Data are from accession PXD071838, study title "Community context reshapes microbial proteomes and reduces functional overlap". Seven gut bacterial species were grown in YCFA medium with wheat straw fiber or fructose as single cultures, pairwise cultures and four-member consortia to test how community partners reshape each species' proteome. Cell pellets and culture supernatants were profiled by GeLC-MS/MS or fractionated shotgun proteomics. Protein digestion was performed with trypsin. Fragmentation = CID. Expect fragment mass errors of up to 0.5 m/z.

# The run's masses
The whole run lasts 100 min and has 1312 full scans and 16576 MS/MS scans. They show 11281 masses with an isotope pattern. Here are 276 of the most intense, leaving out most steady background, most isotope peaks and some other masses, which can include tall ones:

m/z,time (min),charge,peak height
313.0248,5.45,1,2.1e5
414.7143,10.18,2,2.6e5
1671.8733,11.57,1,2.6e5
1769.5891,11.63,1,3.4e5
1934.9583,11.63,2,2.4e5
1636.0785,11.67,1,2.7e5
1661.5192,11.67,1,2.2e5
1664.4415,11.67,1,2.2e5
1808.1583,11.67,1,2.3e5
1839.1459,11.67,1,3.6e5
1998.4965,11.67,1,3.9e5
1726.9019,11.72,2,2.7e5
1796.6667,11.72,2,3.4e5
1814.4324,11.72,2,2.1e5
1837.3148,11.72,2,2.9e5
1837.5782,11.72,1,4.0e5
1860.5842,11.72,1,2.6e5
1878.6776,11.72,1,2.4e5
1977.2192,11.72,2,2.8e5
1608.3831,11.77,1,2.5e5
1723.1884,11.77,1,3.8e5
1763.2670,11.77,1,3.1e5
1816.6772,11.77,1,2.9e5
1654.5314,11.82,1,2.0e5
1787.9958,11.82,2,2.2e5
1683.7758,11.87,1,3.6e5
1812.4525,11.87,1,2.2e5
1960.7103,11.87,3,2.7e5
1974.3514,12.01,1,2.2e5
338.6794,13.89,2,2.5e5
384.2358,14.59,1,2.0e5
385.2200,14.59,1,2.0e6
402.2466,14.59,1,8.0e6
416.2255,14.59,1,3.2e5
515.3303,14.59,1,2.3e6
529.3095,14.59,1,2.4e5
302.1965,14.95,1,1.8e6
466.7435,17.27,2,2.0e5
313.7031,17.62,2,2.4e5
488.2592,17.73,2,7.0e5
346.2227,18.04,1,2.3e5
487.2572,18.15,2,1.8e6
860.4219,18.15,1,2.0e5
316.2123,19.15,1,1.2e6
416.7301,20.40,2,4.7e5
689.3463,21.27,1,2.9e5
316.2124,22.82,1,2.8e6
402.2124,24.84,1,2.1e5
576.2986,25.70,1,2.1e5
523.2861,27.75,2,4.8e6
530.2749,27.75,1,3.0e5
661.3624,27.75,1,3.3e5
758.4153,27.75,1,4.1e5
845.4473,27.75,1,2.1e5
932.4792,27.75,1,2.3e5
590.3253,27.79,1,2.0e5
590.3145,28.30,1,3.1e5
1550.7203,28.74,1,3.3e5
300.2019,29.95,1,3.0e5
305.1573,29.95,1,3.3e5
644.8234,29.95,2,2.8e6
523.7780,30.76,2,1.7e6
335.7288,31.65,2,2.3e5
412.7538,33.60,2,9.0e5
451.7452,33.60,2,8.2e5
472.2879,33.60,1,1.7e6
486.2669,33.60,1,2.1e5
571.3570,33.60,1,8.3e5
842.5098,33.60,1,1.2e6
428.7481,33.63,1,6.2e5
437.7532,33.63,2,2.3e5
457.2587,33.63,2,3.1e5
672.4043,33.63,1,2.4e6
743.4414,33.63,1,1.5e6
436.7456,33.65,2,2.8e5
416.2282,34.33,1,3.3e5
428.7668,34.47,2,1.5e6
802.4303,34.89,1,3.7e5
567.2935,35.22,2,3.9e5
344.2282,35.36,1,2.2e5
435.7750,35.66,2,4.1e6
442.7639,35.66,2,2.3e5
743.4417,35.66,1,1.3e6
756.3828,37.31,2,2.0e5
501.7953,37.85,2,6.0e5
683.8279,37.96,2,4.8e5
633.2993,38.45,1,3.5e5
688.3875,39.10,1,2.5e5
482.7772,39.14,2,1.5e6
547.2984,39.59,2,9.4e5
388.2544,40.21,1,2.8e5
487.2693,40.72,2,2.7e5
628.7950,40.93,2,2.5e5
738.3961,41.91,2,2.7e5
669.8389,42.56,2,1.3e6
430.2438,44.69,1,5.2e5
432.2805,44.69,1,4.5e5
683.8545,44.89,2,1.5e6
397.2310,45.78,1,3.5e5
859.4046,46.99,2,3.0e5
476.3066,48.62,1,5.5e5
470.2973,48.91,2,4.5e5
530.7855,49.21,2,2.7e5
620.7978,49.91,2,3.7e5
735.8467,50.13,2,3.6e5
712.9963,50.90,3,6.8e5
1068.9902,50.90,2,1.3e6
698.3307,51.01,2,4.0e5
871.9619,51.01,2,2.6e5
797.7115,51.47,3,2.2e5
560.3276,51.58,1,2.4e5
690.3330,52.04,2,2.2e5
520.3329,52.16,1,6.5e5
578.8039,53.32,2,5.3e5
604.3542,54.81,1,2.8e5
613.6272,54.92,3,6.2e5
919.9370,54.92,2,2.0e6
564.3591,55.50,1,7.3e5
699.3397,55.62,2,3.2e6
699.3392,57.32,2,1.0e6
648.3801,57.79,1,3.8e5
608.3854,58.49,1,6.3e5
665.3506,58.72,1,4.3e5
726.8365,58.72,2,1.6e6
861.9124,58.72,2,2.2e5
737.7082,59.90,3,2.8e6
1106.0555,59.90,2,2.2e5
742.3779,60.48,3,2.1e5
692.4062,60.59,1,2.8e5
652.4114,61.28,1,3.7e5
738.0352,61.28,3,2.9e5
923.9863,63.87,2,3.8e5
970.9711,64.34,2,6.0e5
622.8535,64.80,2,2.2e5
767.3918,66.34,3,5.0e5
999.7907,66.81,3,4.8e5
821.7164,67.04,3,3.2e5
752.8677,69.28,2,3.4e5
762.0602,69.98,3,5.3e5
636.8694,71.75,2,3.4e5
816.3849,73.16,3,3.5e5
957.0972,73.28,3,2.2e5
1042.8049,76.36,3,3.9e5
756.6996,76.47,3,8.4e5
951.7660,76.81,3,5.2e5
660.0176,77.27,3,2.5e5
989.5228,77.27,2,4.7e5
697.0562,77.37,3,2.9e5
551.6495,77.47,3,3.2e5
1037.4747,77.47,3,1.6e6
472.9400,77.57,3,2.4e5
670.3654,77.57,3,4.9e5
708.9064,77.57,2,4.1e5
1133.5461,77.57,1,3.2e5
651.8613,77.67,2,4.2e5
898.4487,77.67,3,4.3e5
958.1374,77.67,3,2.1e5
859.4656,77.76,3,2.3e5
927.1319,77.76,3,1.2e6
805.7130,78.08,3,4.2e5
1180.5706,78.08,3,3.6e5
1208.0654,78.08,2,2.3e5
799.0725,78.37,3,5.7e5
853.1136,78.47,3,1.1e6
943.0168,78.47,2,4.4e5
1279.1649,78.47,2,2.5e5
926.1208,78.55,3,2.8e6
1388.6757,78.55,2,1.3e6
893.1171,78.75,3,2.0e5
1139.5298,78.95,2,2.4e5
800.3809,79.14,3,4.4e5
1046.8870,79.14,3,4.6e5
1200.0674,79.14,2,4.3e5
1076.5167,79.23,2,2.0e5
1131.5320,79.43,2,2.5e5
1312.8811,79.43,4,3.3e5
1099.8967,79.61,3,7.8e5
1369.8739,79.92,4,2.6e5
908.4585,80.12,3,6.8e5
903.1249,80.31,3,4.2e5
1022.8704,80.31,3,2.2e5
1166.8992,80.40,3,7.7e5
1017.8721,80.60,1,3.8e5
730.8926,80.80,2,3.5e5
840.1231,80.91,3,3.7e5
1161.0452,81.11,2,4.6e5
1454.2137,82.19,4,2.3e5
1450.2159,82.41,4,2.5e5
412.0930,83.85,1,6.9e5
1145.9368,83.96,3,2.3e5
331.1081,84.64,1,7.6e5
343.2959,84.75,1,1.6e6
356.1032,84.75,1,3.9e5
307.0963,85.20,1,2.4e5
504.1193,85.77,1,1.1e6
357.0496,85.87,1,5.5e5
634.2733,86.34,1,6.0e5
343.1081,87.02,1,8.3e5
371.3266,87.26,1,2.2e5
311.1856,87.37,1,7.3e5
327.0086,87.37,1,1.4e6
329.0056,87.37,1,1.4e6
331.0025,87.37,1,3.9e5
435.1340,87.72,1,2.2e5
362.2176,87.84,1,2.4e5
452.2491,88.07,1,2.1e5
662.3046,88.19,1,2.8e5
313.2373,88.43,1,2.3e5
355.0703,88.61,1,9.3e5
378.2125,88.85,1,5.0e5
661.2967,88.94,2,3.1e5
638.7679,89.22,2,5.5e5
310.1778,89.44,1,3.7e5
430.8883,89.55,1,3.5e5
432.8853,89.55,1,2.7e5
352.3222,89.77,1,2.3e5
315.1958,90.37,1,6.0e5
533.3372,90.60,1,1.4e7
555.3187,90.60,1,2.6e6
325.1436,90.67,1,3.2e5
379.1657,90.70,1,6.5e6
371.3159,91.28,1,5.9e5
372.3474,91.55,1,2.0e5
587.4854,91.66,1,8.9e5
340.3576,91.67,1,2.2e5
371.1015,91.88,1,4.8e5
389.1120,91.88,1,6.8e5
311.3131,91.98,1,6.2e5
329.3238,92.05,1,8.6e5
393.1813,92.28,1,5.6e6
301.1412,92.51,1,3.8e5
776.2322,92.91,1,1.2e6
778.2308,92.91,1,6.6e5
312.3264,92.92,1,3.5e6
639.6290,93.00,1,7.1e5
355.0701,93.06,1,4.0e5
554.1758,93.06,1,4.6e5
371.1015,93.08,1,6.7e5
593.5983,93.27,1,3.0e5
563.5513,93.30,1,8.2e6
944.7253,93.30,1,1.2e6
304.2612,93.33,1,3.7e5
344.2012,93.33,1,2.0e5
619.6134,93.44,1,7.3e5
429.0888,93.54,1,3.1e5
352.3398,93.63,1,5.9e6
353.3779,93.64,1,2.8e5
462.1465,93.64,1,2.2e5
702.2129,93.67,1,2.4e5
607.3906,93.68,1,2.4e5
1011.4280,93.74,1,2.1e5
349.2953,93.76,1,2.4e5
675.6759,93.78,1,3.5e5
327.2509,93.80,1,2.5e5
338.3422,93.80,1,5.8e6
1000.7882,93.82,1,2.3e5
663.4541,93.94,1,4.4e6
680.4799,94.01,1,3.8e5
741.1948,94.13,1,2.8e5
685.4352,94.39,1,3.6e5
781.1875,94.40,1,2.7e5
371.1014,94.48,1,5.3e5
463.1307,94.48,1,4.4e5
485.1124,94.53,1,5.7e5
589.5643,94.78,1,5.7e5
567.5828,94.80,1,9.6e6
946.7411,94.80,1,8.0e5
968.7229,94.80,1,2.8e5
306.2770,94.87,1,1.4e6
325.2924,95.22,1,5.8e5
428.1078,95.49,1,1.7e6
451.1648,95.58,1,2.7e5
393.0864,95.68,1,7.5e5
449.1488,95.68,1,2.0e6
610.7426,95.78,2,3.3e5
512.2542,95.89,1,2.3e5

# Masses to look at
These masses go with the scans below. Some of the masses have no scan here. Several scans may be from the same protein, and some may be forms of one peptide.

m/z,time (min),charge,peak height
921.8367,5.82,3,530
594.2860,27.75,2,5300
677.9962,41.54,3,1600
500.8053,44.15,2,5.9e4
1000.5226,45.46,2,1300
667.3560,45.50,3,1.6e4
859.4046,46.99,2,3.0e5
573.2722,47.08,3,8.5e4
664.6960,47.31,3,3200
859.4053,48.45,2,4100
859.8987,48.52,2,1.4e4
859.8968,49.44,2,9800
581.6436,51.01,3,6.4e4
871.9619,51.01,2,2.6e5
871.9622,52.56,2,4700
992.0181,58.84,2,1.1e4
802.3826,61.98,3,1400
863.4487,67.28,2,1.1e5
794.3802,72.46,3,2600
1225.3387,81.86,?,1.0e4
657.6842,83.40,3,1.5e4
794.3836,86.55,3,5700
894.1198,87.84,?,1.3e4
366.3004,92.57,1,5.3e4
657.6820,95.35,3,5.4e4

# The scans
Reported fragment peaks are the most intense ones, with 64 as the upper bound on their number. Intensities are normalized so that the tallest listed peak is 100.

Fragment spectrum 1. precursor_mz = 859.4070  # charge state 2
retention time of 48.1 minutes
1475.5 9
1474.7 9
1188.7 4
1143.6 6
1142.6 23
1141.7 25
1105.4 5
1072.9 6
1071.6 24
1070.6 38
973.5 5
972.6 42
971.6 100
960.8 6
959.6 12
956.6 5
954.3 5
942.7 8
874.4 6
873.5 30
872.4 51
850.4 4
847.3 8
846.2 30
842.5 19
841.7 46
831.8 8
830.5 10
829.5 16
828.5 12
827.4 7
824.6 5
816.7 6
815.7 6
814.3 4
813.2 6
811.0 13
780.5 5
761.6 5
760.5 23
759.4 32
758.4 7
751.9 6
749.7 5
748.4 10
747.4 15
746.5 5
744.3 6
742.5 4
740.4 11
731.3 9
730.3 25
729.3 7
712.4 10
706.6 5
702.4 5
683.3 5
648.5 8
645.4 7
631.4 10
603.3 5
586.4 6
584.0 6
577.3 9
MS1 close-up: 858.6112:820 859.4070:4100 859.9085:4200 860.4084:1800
Match: FDENAAVVINDDGNPK
Match probability: 0.99
Ions assigned:
- y6+, 645.4
- y7+, 759.4
- y8+, 872.4
- y9+, 971.6
- y10+, 1070.6
- y11+, 1141.7
- b5+, 577.3
- b6+, 648.5
- b7+, 747.4
- b8+, 846.2
- b9+, 959.6
- b11+, 1188.7
- b14+, 1474.7
- y7-NH3+, 742.5
- b6-NH3+, 631.4
- b7-H2O+, 729.3
- b7-NH3+, 730.3
- b8-H2O+, 828.5
- b8-NH3+, 829.5
- prec-H2O++, 850.4
- b7-NH3+ iso1, 731.3
- b8-NH3+ iso1, 830.5
- b8+ iso1, 847.3
- y8+ iso1, 873.5
- b9+ iso1, 960.8
- y9+ iso1, 972.6
- y10+ iso1, 1071.6
- b14+ iso1, 1475.5

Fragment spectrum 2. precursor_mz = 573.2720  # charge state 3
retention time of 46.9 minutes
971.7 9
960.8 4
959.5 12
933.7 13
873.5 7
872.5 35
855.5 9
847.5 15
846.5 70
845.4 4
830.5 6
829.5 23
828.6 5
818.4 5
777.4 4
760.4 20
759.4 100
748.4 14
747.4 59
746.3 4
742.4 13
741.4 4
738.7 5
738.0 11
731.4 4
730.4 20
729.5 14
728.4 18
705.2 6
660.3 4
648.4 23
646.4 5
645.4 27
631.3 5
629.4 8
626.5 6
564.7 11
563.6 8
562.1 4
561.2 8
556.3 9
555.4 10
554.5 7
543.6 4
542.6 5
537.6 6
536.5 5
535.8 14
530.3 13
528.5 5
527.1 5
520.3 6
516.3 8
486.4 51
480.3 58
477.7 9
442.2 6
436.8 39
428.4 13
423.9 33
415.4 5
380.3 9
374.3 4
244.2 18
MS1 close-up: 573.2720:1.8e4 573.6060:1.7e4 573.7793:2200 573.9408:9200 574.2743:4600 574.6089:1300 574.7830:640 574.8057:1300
The same neutral mass as scan 1, in a different charge state. Shared peaks include that scan's b6+, b7+, b8+, b9+, y6+, y7+, y8+ and y9+.
Match: FDENAAVVINDDGNPK
Match probability: 0.99
Ions assigned:
- y2+, 244.2
- y4+, 415.4
- y5+, 530.3
- y6+, 645.4
- y7+, 759.4
- y7++, 380.3
- y8+, 872.5
- y8++, 436.8
- y9+, 971.7
- y9++, 486.4
- y10++, 535.8
- y14++, 728.4
- b6+, 648.4
- b7+, 747.4
- b8+, 846.5
- b8++, 423.9
- b9+, 959.5
- b9++, 480.3
- b14++, 738.0
- y7-H2O+, 741.4
- y7-NH3+, 742.4
- y8-NH3+, 855.5
- b6-NH3+, 631.3
- b7-NH3+, 730.4
- b10-H2O++, 528.5
- y6+ iso1, 646.4
- b7-NH3+ iso1, 731.4
- b7+ iso1, 748.4
- y7+ iso1, 760.4
- b8+ iso1, 847.5
- y8+ iso1, 873.5

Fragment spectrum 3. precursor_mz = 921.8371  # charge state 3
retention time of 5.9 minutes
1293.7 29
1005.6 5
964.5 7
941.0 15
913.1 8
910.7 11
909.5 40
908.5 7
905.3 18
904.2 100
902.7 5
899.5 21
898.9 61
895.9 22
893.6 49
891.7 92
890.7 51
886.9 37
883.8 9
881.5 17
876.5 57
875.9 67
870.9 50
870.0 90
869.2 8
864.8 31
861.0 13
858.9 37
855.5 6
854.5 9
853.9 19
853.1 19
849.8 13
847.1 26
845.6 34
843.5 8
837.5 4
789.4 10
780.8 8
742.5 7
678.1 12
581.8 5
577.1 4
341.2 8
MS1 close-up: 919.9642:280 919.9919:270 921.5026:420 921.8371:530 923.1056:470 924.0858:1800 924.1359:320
Match: no confident match

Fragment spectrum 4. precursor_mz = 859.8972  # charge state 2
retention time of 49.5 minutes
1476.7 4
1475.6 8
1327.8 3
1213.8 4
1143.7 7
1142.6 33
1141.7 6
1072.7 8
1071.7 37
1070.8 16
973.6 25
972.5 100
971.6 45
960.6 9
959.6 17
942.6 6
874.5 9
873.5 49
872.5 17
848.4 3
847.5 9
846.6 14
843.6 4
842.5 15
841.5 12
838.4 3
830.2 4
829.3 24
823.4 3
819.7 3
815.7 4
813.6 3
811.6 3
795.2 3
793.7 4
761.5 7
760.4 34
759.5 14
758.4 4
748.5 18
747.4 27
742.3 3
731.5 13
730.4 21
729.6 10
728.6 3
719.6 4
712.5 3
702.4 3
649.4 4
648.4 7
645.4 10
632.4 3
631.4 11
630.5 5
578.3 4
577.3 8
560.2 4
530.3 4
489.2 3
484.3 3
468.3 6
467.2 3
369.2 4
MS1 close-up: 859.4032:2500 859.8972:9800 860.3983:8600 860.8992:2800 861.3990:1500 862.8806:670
Relative to scan 1, this peptide measures about 0.98 Da heavier. Shared peaks include scan 1's b5+, b6+, b7+, b8+, b9+ and y6+.
Match: FDENAAVVIN[+0.9840]DDGNPK
Match probability: 0.70
Lower-ranked matches: FDEN[+0.9840]AAVVINDDGNPK, 0.05
Too few site-determining ions to place the modification firmly.
Ions assigned for the leading candidate:
- y5+, 530.3
- y6+, 645.4
- y7+, 760.4
- y8+, 873.5
- y9+, 972.5
- y10+, 1071.7
- y11+, 1142.6
- y12+, 1213.8
- y13+, 1327.8
- b5+, 577.3
- b6+, 648.4
- b7+, 747.4
- b8+, 846.6
- b9+, 959.6
- b4-NH3+, 489.2
- b5-NH3+, 560.2
- b6-H2O+, 630.5
- b6-NH3+, 631.4
- b7-NH3+, 730.4
- b9-NH3+, 942.6
- a7+, 719.6
- b6-NH3+ iso1, 632.4
- b6+ iso1, 649.4
- y7+ iso1, 761.5
- b8+ iso1, 847.5
- y8+ iso1, 874.5
- b9+ iso1, 960.6
- y9+ iso1, 973.6
- y10+ iso1, 1072.7
- y11+ iso1, 1143.7

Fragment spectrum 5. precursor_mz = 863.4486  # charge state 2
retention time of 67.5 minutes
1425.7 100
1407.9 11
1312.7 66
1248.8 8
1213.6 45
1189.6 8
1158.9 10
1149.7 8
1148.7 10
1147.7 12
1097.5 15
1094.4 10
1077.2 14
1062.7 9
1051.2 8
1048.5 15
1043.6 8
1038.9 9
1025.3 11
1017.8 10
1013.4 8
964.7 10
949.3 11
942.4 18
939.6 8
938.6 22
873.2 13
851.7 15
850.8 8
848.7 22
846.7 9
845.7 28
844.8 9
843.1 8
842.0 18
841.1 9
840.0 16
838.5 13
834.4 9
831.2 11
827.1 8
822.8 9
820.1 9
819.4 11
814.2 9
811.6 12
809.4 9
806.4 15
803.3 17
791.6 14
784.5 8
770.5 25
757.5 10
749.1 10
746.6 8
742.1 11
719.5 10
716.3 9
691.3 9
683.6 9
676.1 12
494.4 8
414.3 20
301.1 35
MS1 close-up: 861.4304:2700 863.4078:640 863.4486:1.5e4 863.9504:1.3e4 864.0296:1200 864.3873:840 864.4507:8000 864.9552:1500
Match: [-17.0265]-QLEAEETTASGIVLPGK
Match probability: 0.99
Ions assigned:
- y3+, 301.1
- y4+, 414.3
- y7+, 683.6
- y8+, 770.5
- y10+, 942.4
- b7+, 784.5
- b12+, 1213.6
- b13+, 1312.7
- b14+, 1425.7
- b9-H2O+, 938.6
- b14-H2O+, 1407.9
- y11+ or b10+, 1043.6
- b9-H2O+ iso1, 939.6

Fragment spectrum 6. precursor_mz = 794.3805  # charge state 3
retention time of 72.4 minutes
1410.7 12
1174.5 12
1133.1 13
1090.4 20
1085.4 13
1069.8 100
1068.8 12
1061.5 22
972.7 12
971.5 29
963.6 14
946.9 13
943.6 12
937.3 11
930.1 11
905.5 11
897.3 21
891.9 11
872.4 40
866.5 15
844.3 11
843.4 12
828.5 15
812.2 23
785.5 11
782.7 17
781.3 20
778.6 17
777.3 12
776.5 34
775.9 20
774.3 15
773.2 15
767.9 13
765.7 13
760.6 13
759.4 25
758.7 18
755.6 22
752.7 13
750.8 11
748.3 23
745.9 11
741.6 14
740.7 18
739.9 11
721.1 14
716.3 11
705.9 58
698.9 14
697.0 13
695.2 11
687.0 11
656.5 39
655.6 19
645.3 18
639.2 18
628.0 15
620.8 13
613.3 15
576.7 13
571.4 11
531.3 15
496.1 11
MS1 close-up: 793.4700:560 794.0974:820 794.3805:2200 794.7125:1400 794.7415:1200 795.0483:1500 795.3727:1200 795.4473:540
Compared with scan 1, the neutral mass is about 663.32 Da heavier. Shared peaks include that scan's y6+, y7+, y8+ and y9+. Moved by the same mass: that scan's b7+ to 1410.7 (b13+ here).
Match: DGSYIKFDENAAVVINDDGNPK
Match probability: 0.90
Ions assigned:
- y6+, 645.3
- y7+, 759.4
- y8+, 872.4
- y9+, 971.5
- y11++, 571.4
- y19++, 1061.5
- b11++, 620.8
- b12++, 656.5
- b13+, 1410.7
- b13++, 705.9
- b14++, 755.6
- b15++, 812.2
- b20++, 1069.8
- b13-H2O++, 697.0
- y7+ iso1, 760.6

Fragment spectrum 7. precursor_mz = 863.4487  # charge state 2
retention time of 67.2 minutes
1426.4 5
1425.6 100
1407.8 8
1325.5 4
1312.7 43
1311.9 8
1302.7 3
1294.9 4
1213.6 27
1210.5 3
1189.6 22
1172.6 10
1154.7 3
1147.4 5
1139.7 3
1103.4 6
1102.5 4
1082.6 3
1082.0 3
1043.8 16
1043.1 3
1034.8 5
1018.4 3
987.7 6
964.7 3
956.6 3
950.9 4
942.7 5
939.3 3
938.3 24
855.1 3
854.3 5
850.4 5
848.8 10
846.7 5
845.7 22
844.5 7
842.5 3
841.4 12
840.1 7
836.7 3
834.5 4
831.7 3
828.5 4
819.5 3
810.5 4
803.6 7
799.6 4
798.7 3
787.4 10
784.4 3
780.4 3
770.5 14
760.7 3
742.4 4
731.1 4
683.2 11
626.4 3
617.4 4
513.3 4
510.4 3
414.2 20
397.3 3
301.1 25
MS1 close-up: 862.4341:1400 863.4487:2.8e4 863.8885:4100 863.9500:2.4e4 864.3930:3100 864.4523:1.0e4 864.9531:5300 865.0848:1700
The same precursor as scan 5 and at about the same time. Shared peaks include scan 5's b7+, b12+, b13+, b14+, y3+, y4+, y8+ and y10+.
Match: [-17.0265]-QLEAEETTASGIVLPGK
Match probability: 0.99
Ions assigned:
- y3+, 301.1
- y4+, 414.2
- y5+, 513.3
- y6+, 626.4
- y8+, 770.5
- y9+, 841.4
- y10+, 942.7
- y11+, 1043.8
- y12+, 1172.6
- b6+, 683.2
- b7+, 784.4
- b9+, 956.6
- b12+, 1213.6
- b13+, 1312.7
- b14+, 1425.6
- y12-H2O+, 1154.7
- b9-H2O+, 938.3
- b14-H2O+, 1407.8
- y9+ iso1, 842.5

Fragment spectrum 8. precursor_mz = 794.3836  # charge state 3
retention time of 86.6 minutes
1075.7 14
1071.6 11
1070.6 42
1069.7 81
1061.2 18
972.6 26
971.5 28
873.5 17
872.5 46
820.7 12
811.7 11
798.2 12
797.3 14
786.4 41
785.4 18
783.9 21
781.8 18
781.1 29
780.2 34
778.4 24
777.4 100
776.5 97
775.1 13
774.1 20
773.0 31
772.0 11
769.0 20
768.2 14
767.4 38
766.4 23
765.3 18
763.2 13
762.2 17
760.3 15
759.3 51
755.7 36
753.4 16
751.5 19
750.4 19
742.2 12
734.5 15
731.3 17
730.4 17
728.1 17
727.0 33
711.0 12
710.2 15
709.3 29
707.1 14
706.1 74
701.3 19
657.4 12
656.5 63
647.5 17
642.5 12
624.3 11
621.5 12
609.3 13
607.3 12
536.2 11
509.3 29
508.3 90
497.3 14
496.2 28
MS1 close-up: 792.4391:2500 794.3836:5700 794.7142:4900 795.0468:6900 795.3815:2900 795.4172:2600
The same precursor as scan 6, but 14 min later. Shared peaks include scan 6's b12++, b13++, b14++, b20++, y7+, y8+ and y9+.
Match: DGSYIKFDENAAVVINDDGNPK
Match probability: 0.90
Ions assigned:
- y7+, 759.3
- y8+, 872.5
- y9+, 971.5
- b12++, 656.5
- b13++, 706.1
- b14++, 755.7
- b20++, 1069.7
- y7+ iso1, 760.3
- y8+ iso1, 873.5

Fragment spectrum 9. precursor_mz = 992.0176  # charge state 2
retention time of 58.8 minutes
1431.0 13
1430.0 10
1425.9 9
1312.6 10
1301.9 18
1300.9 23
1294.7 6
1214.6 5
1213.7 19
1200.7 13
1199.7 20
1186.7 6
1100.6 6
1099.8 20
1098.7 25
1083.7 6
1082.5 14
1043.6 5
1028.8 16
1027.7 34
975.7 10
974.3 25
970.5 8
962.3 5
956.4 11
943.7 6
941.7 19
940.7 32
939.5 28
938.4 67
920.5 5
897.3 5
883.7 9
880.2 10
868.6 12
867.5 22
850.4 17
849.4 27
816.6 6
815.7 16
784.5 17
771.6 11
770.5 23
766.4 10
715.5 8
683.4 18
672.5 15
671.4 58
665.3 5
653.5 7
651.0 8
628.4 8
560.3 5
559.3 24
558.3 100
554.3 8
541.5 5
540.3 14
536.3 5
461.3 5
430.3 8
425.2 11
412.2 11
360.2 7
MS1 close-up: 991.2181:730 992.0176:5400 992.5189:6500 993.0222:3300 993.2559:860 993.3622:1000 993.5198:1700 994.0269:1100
Relative to scan 7, this peptide measures about 257.14 Da heavier. The peaks in common include that scan's b6+, b7+, b9+, b12+, b13+ and b14+. Moved by the same mass: that scan's y3+ to 558.3 (y5+ here), y4+ to 671.4 (y6+ here), y5+ to 770.5 (y7+ here), y6+ to 883.7 (y8+ here), y8+ to 1027.7 (y10+ here).
Match: [-17.0265]-QLEAEETTASGIVLPGKEK
Match probability: 0.99
Ions assigned:
- y4+, 461.3
- y5+, 558.3
- y6+, 671.4
- y7+, 770.5
- y8+, 883.7
- y9+, 940.7
- y10+, 1027.7
- y11+, 1098.7
- y12+, 1199.7
- y13+, 1300.9
- y13++, 651.0
- y14+, 1430.0
- y14++, 715.5
- y16++, 815.7
- y17++, 880.2
- b4+, 425.2
- b5+, 554.3
- b6+, 683.4
- b7+, 784.5
- b9+, 956.4
- b10+, 1043.6
- b12+, 1213.7
- b13+, 1312.6
- b14+, 1425.9
- y5-H2O+, 540.3
- y6-H2O+, 653.5
- b5-H2O+, 536.3
- b6-H2O+, 665.3
- b7-H2O+, 766.4
- b8-H2O+, 867.5
- b9-H2O+, 938.4
- b11-H2O+, 1082.5
- b13-H2O+, 1294.7
- y5+ iso1, 559.3
- y6+ iso1, 672.5
- y7+ iso1, 771.6
- b8-H2O+ iso1, 868.6
- y9+ iso1, 941.7
- y10+ iso1, 1028.8
- y11+ iso1, 1099.8
- y12+ iso1, 1200.7
- b12+ iso1, 1214.6
- y13+ iso1, 1301.9

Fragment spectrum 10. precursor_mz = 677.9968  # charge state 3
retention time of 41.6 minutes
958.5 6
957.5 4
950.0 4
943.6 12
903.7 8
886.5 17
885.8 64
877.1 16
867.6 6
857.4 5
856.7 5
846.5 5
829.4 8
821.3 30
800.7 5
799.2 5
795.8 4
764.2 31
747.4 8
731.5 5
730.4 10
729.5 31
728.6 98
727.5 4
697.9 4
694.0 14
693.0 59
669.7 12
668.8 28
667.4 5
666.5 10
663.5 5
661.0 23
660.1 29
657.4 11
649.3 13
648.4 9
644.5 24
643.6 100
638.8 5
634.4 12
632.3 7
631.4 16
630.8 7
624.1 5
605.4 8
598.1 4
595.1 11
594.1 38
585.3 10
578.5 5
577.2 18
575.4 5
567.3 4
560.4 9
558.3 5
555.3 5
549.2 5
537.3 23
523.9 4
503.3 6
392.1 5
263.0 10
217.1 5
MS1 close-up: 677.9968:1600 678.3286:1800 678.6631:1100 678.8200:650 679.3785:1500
Against scan 1, the neutral mass is about 314.17 Da heavier. The peaks in common include scan 1's b5+, b6+, b7+ and b8+.
Match: FDENAAVVINDDGNPKGTR
Match probability: 0.99
Ions assigned:
- y5+, 558.3
- y11++, 594.1
- y12++, 643.6
- y13++, 693.0
- y14++, 728.6
- y15++, 764.2
- y16++, 821.3
- y17++, 885.8
- b2+, 263.0
- b3+, 392.1
- b5+, 577.2
- b6+, 648.4
- b7+, 747.4
- b8+, 846.5
- y12-H2O++, 634.4
- b8-NH3+, 829.4
- y10++ or b10++, 537.3

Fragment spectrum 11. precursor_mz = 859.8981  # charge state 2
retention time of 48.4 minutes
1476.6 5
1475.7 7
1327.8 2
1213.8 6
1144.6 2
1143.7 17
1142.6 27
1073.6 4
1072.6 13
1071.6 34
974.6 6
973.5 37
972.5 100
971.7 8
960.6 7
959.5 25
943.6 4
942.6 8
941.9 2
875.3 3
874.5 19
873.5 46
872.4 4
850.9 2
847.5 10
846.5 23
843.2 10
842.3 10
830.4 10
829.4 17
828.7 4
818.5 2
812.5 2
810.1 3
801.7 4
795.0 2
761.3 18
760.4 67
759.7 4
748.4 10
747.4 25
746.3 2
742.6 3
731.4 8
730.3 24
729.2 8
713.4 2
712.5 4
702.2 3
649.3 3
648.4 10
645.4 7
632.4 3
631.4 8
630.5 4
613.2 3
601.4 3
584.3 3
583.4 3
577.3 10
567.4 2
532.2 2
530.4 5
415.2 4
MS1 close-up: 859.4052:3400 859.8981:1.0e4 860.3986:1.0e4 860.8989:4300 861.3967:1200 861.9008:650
Compared with scan 1, this peptide measures about 0.98 Da heavier. Shared peaks include that scan's b5+, b6+, b7+, b8+, b9+ and y6+.
Match: FDENAAVVIN[+0.9840]DDGNPK
Match probability: 0.95
Ions assigned:
- y4+, 415.2
- y5+, 530.4
- y6+, 645.4
- y7+, 760.4
- y8+, 873.5
- y9+, 972.5
- y10+, 1071.6
- y11+, 1142.6
- y12+, 1213.8
- y13+, 1327.8
- b5+, 577.3
- b6+, 648.4
- b7+, 747.4
- b8+, 846.5
- b9+, 959.5
- b14+, 1475.7
- b6-H2O+, 630.5
- b6-NH3+, 631.4
- b7-NH3+, 730.3
- b8-NH3+, 829.4
- b9-NH3+, 942.6
- a8+, 818.5
- y14++ or b7-H2O+, 729.2
- b6-NH3+ iso1, 632.4
- b6+ iso1, 649.3
- b7-NH3+ iso1, 731.4
- b7+ iso1, 748.4
- y7+ iso1, 761.3
- b8-NH3+ iso1, 830.4
- b8+ iso1, 847.5
- y8+ iso1, 874.5
- b9-NH3+ iso1, 943.6
- b9+ iso1, 960.6
- y9+ iso1, 973.5
- y10+ iso1, 1072.6
- y11+ iso1, 1143.7
- b14+ iso1, 1476.6

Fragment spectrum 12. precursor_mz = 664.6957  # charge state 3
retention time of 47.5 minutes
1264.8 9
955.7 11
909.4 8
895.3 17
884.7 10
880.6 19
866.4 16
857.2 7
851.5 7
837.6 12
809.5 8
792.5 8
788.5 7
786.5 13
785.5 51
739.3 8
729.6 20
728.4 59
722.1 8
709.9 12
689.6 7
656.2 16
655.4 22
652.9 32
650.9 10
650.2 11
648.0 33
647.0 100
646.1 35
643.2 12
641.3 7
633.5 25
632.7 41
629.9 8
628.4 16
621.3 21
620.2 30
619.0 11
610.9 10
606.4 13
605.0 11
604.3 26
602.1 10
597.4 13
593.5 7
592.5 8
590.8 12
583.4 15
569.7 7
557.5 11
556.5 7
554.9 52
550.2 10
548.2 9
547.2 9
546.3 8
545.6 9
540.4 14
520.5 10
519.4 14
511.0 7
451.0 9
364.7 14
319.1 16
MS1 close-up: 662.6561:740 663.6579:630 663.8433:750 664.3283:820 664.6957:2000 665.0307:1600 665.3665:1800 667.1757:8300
Match: EKPQQAEIIAVGPGGVVDGK
Match probability: 0.90
Ions assigned:
- y3+, 319.1
- y8+, 728.4
- y8++, 364.7
- y9+, 785.5
- y10+, 884.7
- y11+, 955.7
- b9++, 519.4
- b10++, 554.9
- b11++, 604.3
- b12+, 1264.8
- b12++, 632.7
- b14++, 709.9
- b17++, 837.6
- b18++, 895.3
- y6-H2O+, 556.5
- y14-H2O++, 647.0
- y8+ iso1, 729.6
- y9+ iso1, 786.5

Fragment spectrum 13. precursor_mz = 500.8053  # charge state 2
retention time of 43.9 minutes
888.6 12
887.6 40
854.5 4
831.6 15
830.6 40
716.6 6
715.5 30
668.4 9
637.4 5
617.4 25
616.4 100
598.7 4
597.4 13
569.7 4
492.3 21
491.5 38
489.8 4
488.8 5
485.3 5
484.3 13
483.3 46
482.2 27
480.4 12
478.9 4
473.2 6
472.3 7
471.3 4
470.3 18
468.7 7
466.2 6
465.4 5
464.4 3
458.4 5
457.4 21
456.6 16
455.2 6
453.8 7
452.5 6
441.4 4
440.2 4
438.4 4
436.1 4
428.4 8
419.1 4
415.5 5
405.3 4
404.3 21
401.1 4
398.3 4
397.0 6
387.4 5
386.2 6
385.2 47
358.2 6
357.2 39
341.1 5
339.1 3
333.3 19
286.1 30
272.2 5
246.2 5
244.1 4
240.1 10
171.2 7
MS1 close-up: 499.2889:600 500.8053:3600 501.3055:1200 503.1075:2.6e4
Match: IGDVIVASVK
Match probability: 0.99
Ions assigned:
- y2+, 246.2
- y3+, 333.3
- y4+, 404.3
- y6+, 616.4
- y7+, 715.5
- y8+, 830.6
- y9+, 887.6
- b2+, 171.2
- b3+, 286.1
- b4+, 385.2
- b6+, 597.4
- b7+, 668.4
- b9+, 854.5
- b5-H2O+, 480.4
- a4+, 357.2
- a5+, 470.3
- prec-H2O++, 491.5
- y4+ iso1, 405.3
- y6+ iso1, 617.4
- y7+ iso1, 716.6
- y8+ iso1, 831.6
- y9+ iso1, 888.6

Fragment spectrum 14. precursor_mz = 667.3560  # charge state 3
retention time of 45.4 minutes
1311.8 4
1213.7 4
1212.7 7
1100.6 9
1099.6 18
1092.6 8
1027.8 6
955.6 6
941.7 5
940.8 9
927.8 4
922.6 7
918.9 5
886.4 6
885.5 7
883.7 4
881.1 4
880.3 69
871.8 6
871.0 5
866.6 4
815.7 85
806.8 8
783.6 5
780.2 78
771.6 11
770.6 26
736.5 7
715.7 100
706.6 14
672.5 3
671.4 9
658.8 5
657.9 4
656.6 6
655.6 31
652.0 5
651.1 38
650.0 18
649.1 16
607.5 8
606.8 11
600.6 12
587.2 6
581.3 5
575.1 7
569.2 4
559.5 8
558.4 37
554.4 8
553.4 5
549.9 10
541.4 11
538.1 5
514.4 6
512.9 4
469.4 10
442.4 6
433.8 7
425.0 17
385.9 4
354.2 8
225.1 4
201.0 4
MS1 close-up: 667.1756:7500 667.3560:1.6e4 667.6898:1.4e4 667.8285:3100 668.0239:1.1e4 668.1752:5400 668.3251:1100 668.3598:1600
Against scan 9, the neutral mass is about 17.03 Da heavier. Shared peaks include scan 9's y6+, y8+, y9+, y10+, y13++, y14++, y16++ and y17++.
Match: QLEAEETTASGIVLPGKEK
Match probability: 0.99
Ions assigned:
- y5+, 558.4
- y6+, 671.4
- y7++, 385.9
- y8+, 883.7
- y9+, 940.8
- y10+, 1027.8
- y11++, 549.9
- y12++, 600.6
- y13++, 651.1
- y14++, 715.7
- y15++, 780.2
- y16++, 815.7
- y17++, 880.3
- y8-NH3+, 866.6
- y9-H2O+, 922.6
- y14-H2O++, 706.6
- b3-NH3+, 354.2
- b5-H2O+, 553.4
- b5-NH3+, 554.4
- b8-NH3+, 885.5
- b9-H2O+, 955.6
- b11-H2O+, 1099.6
- b12-H2O+, 1212.7
- b12-H2O++, 606.8
- y7+ or b15++, 770.6
- y6+ iso1, 672.5
- y9+ iso1, 941.7
- b11-H2O+ iso1, 1100.6
- b12-H2O+ iso1, 1213.7

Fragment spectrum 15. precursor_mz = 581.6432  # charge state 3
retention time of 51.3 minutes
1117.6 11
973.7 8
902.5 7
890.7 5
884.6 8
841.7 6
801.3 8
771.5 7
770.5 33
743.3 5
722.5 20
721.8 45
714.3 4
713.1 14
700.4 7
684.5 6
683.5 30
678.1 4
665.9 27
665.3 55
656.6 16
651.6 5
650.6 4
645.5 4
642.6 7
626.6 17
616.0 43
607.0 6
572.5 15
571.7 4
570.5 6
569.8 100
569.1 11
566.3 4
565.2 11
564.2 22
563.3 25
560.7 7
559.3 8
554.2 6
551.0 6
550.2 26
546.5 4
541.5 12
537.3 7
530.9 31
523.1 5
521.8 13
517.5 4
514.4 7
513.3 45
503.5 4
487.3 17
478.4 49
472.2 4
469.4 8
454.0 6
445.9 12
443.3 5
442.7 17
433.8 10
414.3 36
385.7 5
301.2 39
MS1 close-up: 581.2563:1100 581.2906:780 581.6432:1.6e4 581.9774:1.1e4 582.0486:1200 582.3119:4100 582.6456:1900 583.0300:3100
Relative to scan 7, this peptide measures about 17.02 Da heavier. The peaks in common include that scan's y3+, y4+, y5+ and y6+. Shifted by that mass: scan 7's b6+ to 700.4, b7+ to 801.3.
Match: QLEAEETTASGIVLPGK
Match probability: 0.99
Ions assigned:
- y3+, 301.2
- y4+, 414.3
- y5+, 513.3
- y6+, 626.6
- y7+, 683.5
- y8++, 385.7
- y13++, 651.6
- b6+, 700.4
- b7+, 801.3
- b8+, 902.5
- b9++, 487.3
- b10++, 530.9
- b11+, 1117.6
- b11++, 559.3
- b12++, 616.0
- b13++, 665.3
- b14++, 721.8
- b5-NH3+, 554.2
- b8-H2O++, 442.7
- b9-H2O++, 478.4
- b10-H2O++, 521.8
- b14-H2O++, 713.1
- y8+ or b15++, 770.5
- y5+ iso1, 514.4
- y7+ iso1, 684.5

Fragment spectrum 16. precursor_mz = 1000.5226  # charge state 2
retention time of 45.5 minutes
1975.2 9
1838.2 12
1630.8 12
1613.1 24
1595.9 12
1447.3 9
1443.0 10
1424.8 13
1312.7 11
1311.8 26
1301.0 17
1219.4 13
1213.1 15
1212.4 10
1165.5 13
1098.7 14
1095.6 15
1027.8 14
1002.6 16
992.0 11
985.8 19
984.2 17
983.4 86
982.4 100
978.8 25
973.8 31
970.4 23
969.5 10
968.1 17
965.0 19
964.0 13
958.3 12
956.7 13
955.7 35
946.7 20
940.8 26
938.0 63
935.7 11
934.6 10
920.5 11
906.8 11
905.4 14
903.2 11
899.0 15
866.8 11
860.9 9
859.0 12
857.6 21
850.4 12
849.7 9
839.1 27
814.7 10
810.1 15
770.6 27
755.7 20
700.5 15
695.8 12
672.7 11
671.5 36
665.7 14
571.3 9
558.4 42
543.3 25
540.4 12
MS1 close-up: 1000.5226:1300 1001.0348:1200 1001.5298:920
The same neutral mass as scan 14, at another charge and at about the same time. Recurring here: scan 14's y5+, y6+, y9+ and y10+.
Match: QLEAEETTASGIVLPGKEK
Match probability: 0.90
Ions assigned:
- y5+, 558.4
- y6+, 671.5
- y7+, 770.6
- y9+, 940.8
- y10+, 1027.8
- y11+, 1098.7
- y13+, 1301.0
- b5+, 571.3
- b6+, 700.5
- b9+, 973.8
- b14+, 1443.0
- y5-H2O+, 540.4
- y8-NH3+, 866.8
- y16-NH3+, 1613.1
- b9-H2O+, 955.7
- b13-H2O+, 1311.8
- b14-H2O+, 1424.8
- a5+, 543.3
- prec-H2O++, 992.0
- y6+ iso1, 672.7
- b9-H2O+ iso1, 956.7
- b13-H2O+ iso1, 1312.7

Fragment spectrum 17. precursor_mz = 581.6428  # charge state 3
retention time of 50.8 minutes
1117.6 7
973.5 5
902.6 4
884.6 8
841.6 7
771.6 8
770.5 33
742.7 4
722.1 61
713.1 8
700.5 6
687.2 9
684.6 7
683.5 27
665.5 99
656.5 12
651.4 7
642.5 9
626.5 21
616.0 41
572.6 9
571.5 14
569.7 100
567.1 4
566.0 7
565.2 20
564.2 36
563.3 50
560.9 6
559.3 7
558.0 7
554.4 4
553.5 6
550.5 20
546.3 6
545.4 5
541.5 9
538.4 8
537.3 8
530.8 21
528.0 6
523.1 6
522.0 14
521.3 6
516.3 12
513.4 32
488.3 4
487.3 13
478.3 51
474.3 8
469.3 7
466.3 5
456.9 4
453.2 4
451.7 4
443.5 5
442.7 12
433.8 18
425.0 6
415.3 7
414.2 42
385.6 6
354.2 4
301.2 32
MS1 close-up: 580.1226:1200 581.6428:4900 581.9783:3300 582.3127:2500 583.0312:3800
Same precursor as scan 15 and at about the same time. Shared peaks include that scan's b12++, b14++, y3+, y4+, y5+, y6+, y7+ and y13++.
Match: QLEAEETTASGIVLPGK
Match probability: 0.99
Ions assigned:
- y3+, 301.2
- y4+, 414.2
- y5+, 513.4
- y6+, 626.5
- y7+, 683.5
- y9+, 841.6
- y13++, 651.4
- y14++, 687.2
- b6+, 700.5
- b8++, 451.7
- b9+, 973.5
- b9++, 487.3
- b10++, 530.8
- b11+, 1117.6
- b11++, 559.3
- b12++, 616.0
- b14++, 722.1
- y13-H2O++, 642.5
- b3-NH3+, 354.2
- b8-H2O++, 442.7
- b9-H2O++, 478.3
- b11-H2O++, 550.5
- b13-H2O++, 656.5
- b13++ or y7-H2O+, 665.5
- y8+ or b15++, 770.5
- y4+ iso1, 415.3
- y7+ iso1, 684.6

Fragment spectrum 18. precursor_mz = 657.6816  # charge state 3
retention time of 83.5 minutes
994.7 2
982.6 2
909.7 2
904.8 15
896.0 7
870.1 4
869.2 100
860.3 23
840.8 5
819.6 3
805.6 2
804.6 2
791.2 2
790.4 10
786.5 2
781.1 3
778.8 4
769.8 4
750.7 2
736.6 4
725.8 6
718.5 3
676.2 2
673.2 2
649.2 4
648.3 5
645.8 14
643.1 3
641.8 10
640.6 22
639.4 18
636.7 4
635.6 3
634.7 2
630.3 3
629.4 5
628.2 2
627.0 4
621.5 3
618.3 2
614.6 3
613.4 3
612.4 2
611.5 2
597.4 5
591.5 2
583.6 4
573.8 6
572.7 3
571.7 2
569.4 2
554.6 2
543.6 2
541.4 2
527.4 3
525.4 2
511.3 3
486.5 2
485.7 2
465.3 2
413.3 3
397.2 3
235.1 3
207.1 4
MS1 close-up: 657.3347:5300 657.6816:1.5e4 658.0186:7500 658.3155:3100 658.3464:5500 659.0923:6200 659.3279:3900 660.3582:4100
Match: YAGTEVKLDEETYIIVK
Match probability: 0.99
Ions assigned:
- y13++, 790.4
- y15++, 869.2
- y16++, 904.8
- b2+, 235.1
- y6-H2O+, 718.5
- a2+, 207.1
- y15-H2O++ or y15-NH3++, 860.3

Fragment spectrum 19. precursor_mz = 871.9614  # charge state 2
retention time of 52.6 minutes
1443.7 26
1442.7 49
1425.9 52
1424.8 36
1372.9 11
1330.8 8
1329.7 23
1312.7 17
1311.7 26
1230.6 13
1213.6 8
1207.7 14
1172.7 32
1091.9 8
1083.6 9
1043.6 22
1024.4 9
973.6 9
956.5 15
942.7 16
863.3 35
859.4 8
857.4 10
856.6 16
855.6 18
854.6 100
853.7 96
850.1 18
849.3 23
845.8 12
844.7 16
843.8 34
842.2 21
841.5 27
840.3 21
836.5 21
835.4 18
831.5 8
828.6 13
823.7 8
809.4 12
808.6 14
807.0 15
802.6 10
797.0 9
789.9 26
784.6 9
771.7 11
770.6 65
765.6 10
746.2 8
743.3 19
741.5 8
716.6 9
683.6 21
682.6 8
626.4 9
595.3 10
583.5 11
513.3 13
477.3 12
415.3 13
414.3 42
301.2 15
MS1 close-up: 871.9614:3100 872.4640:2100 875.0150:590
Same neutral mass as scan 15, in a different charge state. Shared peaks include scan 15's y3+, y4+, y6+ and y7+.
Match: QLEAEETTASGIVLPGK
Match probability: 0.99
Ions assigned:
- y3+, 301.2
- y4+, 414.3
- y6+, 626.4
- y7+, 683.6
- y8+, 770.6
- y9+, 841.5
- y10+, 942.7
- y11+, 1043.6
- y12+, 1172.7
- y14+, 1372.9
- b9+, 973.6
- b12+, 1230.6
- b13+, 1329.7
- b14+, 1442.7
- y9-H2O+, 823.7
- b9-NH3+, 956.5
- b12-NH3+, 1213.6
- b13-H2O+, 1311.7
- b14-H2O+, 1424.8
- prec-H2O++, 863.3
- y4+ iso1, 415.3
- y8+ iso1, 771.7
- b13-H2O+ iso1, 1312.7
- b13+ iso1, 1330.8
- b14+ iso1, 1443.7

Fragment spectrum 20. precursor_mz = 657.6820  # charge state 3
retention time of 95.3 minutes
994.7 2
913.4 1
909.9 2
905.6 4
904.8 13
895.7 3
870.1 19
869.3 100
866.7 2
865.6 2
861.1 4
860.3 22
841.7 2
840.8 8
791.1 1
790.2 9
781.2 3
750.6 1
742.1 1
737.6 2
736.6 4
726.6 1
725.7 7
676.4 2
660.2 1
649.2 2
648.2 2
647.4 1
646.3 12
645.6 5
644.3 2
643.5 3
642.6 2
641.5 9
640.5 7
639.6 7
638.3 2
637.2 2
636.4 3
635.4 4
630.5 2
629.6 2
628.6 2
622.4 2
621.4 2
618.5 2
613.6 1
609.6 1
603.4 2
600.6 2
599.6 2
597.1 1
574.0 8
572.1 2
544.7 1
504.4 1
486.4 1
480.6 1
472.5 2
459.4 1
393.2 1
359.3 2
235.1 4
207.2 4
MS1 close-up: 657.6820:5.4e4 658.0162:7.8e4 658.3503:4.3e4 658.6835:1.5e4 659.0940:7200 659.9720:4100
The same precursor as scan 18, but 12 min later. The peaks in common include that scan's b2+, y13++, y15++ and y16++.
Match: YAGTEVKLDEETYIIVK
Match probability: 0.99
Ions assigned:
- y5+, 635.4
- y6+, 736.6
- y7+, 865.6
- y12++, 725.7
- y13++, 790.2
- y14++, 840.8
- y15++, 869.3
- y16++, 904.8
- b2+, 235.1
- a2+, 207.2
- y15-H2O++ or y15-NH3++, 860.3
- y6+ iso1, 737.6

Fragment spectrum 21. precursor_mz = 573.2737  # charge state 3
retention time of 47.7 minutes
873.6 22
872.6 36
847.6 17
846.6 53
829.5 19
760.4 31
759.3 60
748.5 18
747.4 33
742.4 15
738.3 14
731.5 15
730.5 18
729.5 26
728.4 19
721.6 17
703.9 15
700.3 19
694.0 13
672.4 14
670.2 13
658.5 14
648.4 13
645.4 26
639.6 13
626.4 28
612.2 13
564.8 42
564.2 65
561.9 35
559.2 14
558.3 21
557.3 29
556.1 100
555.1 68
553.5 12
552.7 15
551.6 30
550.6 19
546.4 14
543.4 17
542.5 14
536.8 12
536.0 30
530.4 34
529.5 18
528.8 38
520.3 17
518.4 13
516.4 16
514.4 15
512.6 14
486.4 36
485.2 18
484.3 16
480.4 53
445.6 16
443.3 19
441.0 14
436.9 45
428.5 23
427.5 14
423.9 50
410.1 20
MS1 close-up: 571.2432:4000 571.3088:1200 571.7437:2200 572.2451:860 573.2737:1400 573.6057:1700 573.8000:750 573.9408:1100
The same neutral mass as scan 1, in a different charge state and at about the same time. Recurring here: that scan's b6+, b7+, b8+, y6+, y7+ and y8+.
Match: FDENAAVVINDDGNPK
Match probability: 0.90
Ions assigned:
- y5+, 530.4
- y6+, 645.4
- y7+, 759.3
- y8+, 872.6
- y8++, 436.9
- y9++, 486.4
- y10++, 536.0
- y14++, 728.4
- b6+, 648.4
- b7+, 747.4
- b8+, 846.6
- b8++, 423.9
- b9++, 480.4
- y7-NH3+, 742.4
- b7+ iso1, 748.5
- y7+ iso1, 760.4
- b8+ iso1, 847.6
- y8+ iso1, 873.6

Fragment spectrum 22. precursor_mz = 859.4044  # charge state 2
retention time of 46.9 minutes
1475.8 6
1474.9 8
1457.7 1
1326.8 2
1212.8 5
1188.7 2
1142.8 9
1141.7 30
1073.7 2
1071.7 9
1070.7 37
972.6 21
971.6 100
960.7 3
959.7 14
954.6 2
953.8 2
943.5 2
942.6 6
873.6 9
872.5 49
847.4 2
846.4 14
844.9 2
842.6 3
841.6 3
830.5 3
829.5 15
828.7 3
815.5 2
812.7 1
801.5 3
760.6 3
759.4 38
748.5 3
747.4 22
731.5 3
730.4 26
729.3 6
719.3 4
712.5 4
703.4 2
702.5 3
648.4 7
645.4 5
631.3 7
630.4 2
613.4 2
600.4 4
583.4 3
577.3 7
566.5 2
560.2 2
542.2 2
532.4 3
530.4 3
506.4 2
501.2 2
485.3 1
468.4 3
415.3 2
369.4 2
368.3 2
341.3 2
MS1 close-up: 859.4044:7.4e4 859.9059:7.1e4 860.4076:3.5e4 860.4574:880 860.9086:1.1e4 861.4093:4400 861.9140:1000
Same neutral mass as scan 2, at another charge and at about the same time. Recurring here: that scan's b8+, b9+, y4+, y5+, y6+, y7+, y8+ and y9+.
Match: FDENAAVVINDDGNPK
Match probability: 0.99
Ions assigned:
- y4+, 415.3
- y5+, 530.4
- y6+, 645.4
- y7+, 759.4
- y8+, 872.5
- y9+, 971.6
- y10+, 1070.7
- y11+, 1141.7
- y12+, 1212.8
- b4+, 506.4
- b5+, 577.3
- b6+, 648.4
- b7+, 747.4
- b8+, 846.4
- b9+, 959.7
- b10+, 1073.7
- b11+, 1188.7
- b14+, 1474.9
- y3-NH3+, 341.3
- y9-NH3+, 954.6
- b6-H2O+, 630.4
- b6-NH3+, 631.3
- b7-NH3+, 730.4
- b8-NH3+, 829.5
- b9-NH3+, 942.6
- b14-NH3+, 1457.7
- b7-NH3+ iso1, 731.5
- b7+ iso1, 748.5
- y7+ iso1, 760.6
- b8-NH3+ iso1, 830.5
- b8+ iso1, 847.4
- y8+ iso1, 873.6
- b9-NH3+ iso1, 943.5
- b9+ iso1, 960.7
- y9+ iso1, 972.6
- y10+ iso1, 1071.7
- y11+ iso1, 1142.8
- b14+ iso1, 1475.8

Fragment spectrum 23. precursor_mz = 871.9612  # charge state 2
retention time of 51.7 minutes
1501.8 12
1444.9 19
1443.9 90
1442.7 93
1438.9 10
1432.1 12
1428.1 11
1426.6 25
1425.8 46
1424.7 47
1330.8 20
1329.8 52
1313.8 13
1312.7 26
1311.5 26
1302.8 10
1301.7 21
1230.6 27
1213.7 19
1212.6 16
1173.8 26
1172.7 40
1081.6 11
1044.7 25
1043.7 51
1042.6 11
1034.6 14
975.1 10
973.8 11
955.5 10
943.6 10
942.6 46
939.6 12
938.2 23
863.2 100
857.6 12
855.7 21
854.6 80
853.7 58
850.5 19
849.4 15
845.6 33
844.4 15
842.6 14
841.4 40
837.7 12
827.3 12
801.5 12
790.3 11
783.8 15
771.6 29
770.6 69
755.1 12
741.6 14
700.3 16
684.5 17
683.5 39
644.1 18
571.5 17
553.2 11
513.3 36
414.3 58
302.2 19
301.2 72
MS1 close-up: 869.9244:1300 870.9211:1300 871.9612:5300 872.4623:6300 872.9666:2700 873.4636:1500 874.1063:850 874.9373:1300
The same neutral mass as scan 15, in a different charge state and at about the same time. The peaks in common include that scan's b6+, b7+, y3+, y4+, y5+ and y7+.
Match: QLEAEETTASGIVLPGK
Match probability: 0.99
Ions assigned:
- y3+, 301.2
- y4+, 414.3
- y5+, 513.3
- y7+, 683.5
- y8+, 770.6
- y9+, 841.4
- y10+, 942.6
- y11+, 1043.7
- y12+, 1172.7
- y13+, 1301.7
- y15+, 1501.8
- b6+, 700.3
- b7+, 801.5
- b12+, 1230.6
- b13+, 1329.8
- b14+, 1442.7
- b5-H2O+, 553.2
- b9-H2O+, 955.5
- b10-H2O+, 1042.6
- b12-H2O+, 1212.6
- b12-NH3+, 1213.7
- b14-H2O+, 1424.7
- prec-H2O++, 863.2
- y7+ iso1, 684.5
- y8+ iso1, 771.6
- y9+ iso1, 842.6
- y10+ iso1, 943.6
- y11+ iso1, 1044.7
- y12+ iso1, 1173.8
- y13+ iso1, 1302.8
- b13+ iso1, 1330.8
- b14-H2O+ iso1, 1425.8
- b14+ iso1, 1443.9

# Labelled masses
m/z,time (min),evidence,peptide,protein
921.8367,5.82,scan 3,unlabelled,-
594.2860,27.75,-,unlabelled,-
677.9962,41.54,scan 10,FDENAAVVINDDGNPKGTR,rplN
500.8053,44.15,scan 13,IGDVIVASVK,rplN
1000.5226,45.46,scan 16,QLEAEETTASGIVLPGKEK,groES
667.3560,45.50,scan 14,QLEAEETTASGIVLPGKEK,groES
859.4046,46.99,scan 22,FDENAAVVINDDGNPK,rplN
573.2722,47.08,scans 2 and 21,FDENAAVVINDDGNPK,rplN
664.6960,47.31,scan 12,EKPQQAEIIAVGPGGVVDGK,groES
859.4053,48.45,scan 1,FDENAAVVINDDGNPK,rplN
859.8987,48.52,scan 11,FDENAAVVIN[+0.9840]DDGNPK,rplN
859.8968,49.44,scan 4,FDENAAVVIN[+0.9840]DDGNPK (uncertain),"rplN, if the peptide is right"
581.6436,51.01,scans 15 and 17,QLEAEETTASGIVLPGK,groES
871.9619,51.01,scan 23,QLEAEETTASGIVLPGK,groES
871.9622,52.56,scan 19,QLEAEETTASGIVLPGK,groES
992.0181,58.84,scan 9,[-17.0265]-QLEAEETTASGIVLPGKEK,groES
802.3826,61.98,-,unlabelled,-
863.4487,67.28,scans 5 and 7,[-17.0265]-QLEAEETTASGIVLPGK,groES
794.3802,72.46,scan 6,DGSYIKFDENAAVVINDDGNPK,rplN
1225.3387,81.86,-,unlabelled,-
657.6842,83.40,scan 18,YAGTEVKLDEETYIIVK,groES
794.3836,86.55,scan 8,DGSYIKFDENAAVVINDDGNPK,rplN
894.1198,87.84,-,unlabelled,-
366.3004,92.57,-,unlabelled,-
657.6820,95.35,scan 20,YAGTEVKLDEETYIIVK,groES

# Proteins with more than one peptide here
- Scans 1, 2, 6, 8, 10, 11, 13, 21 and 22: 4 peptides of Large ribosomal subunit protein uL14 (rplN, A0A1M5ZT01, Butyrivibrio fibrisolvens). These scans cover residues 35-44 and 73-97 of its 122 residues. Scan 4 may belong here too.
- Scans 5, 7, 9, 12, 14, 15, 16, 17, 18, 19, 20 and 23: 4 peptides of Co-chaperonin GroES (groES, A0A1M5YVV0, Butyrivibrio fibrisolvens). These scans cover residues 14-52 and 69-85 of its 94 residues.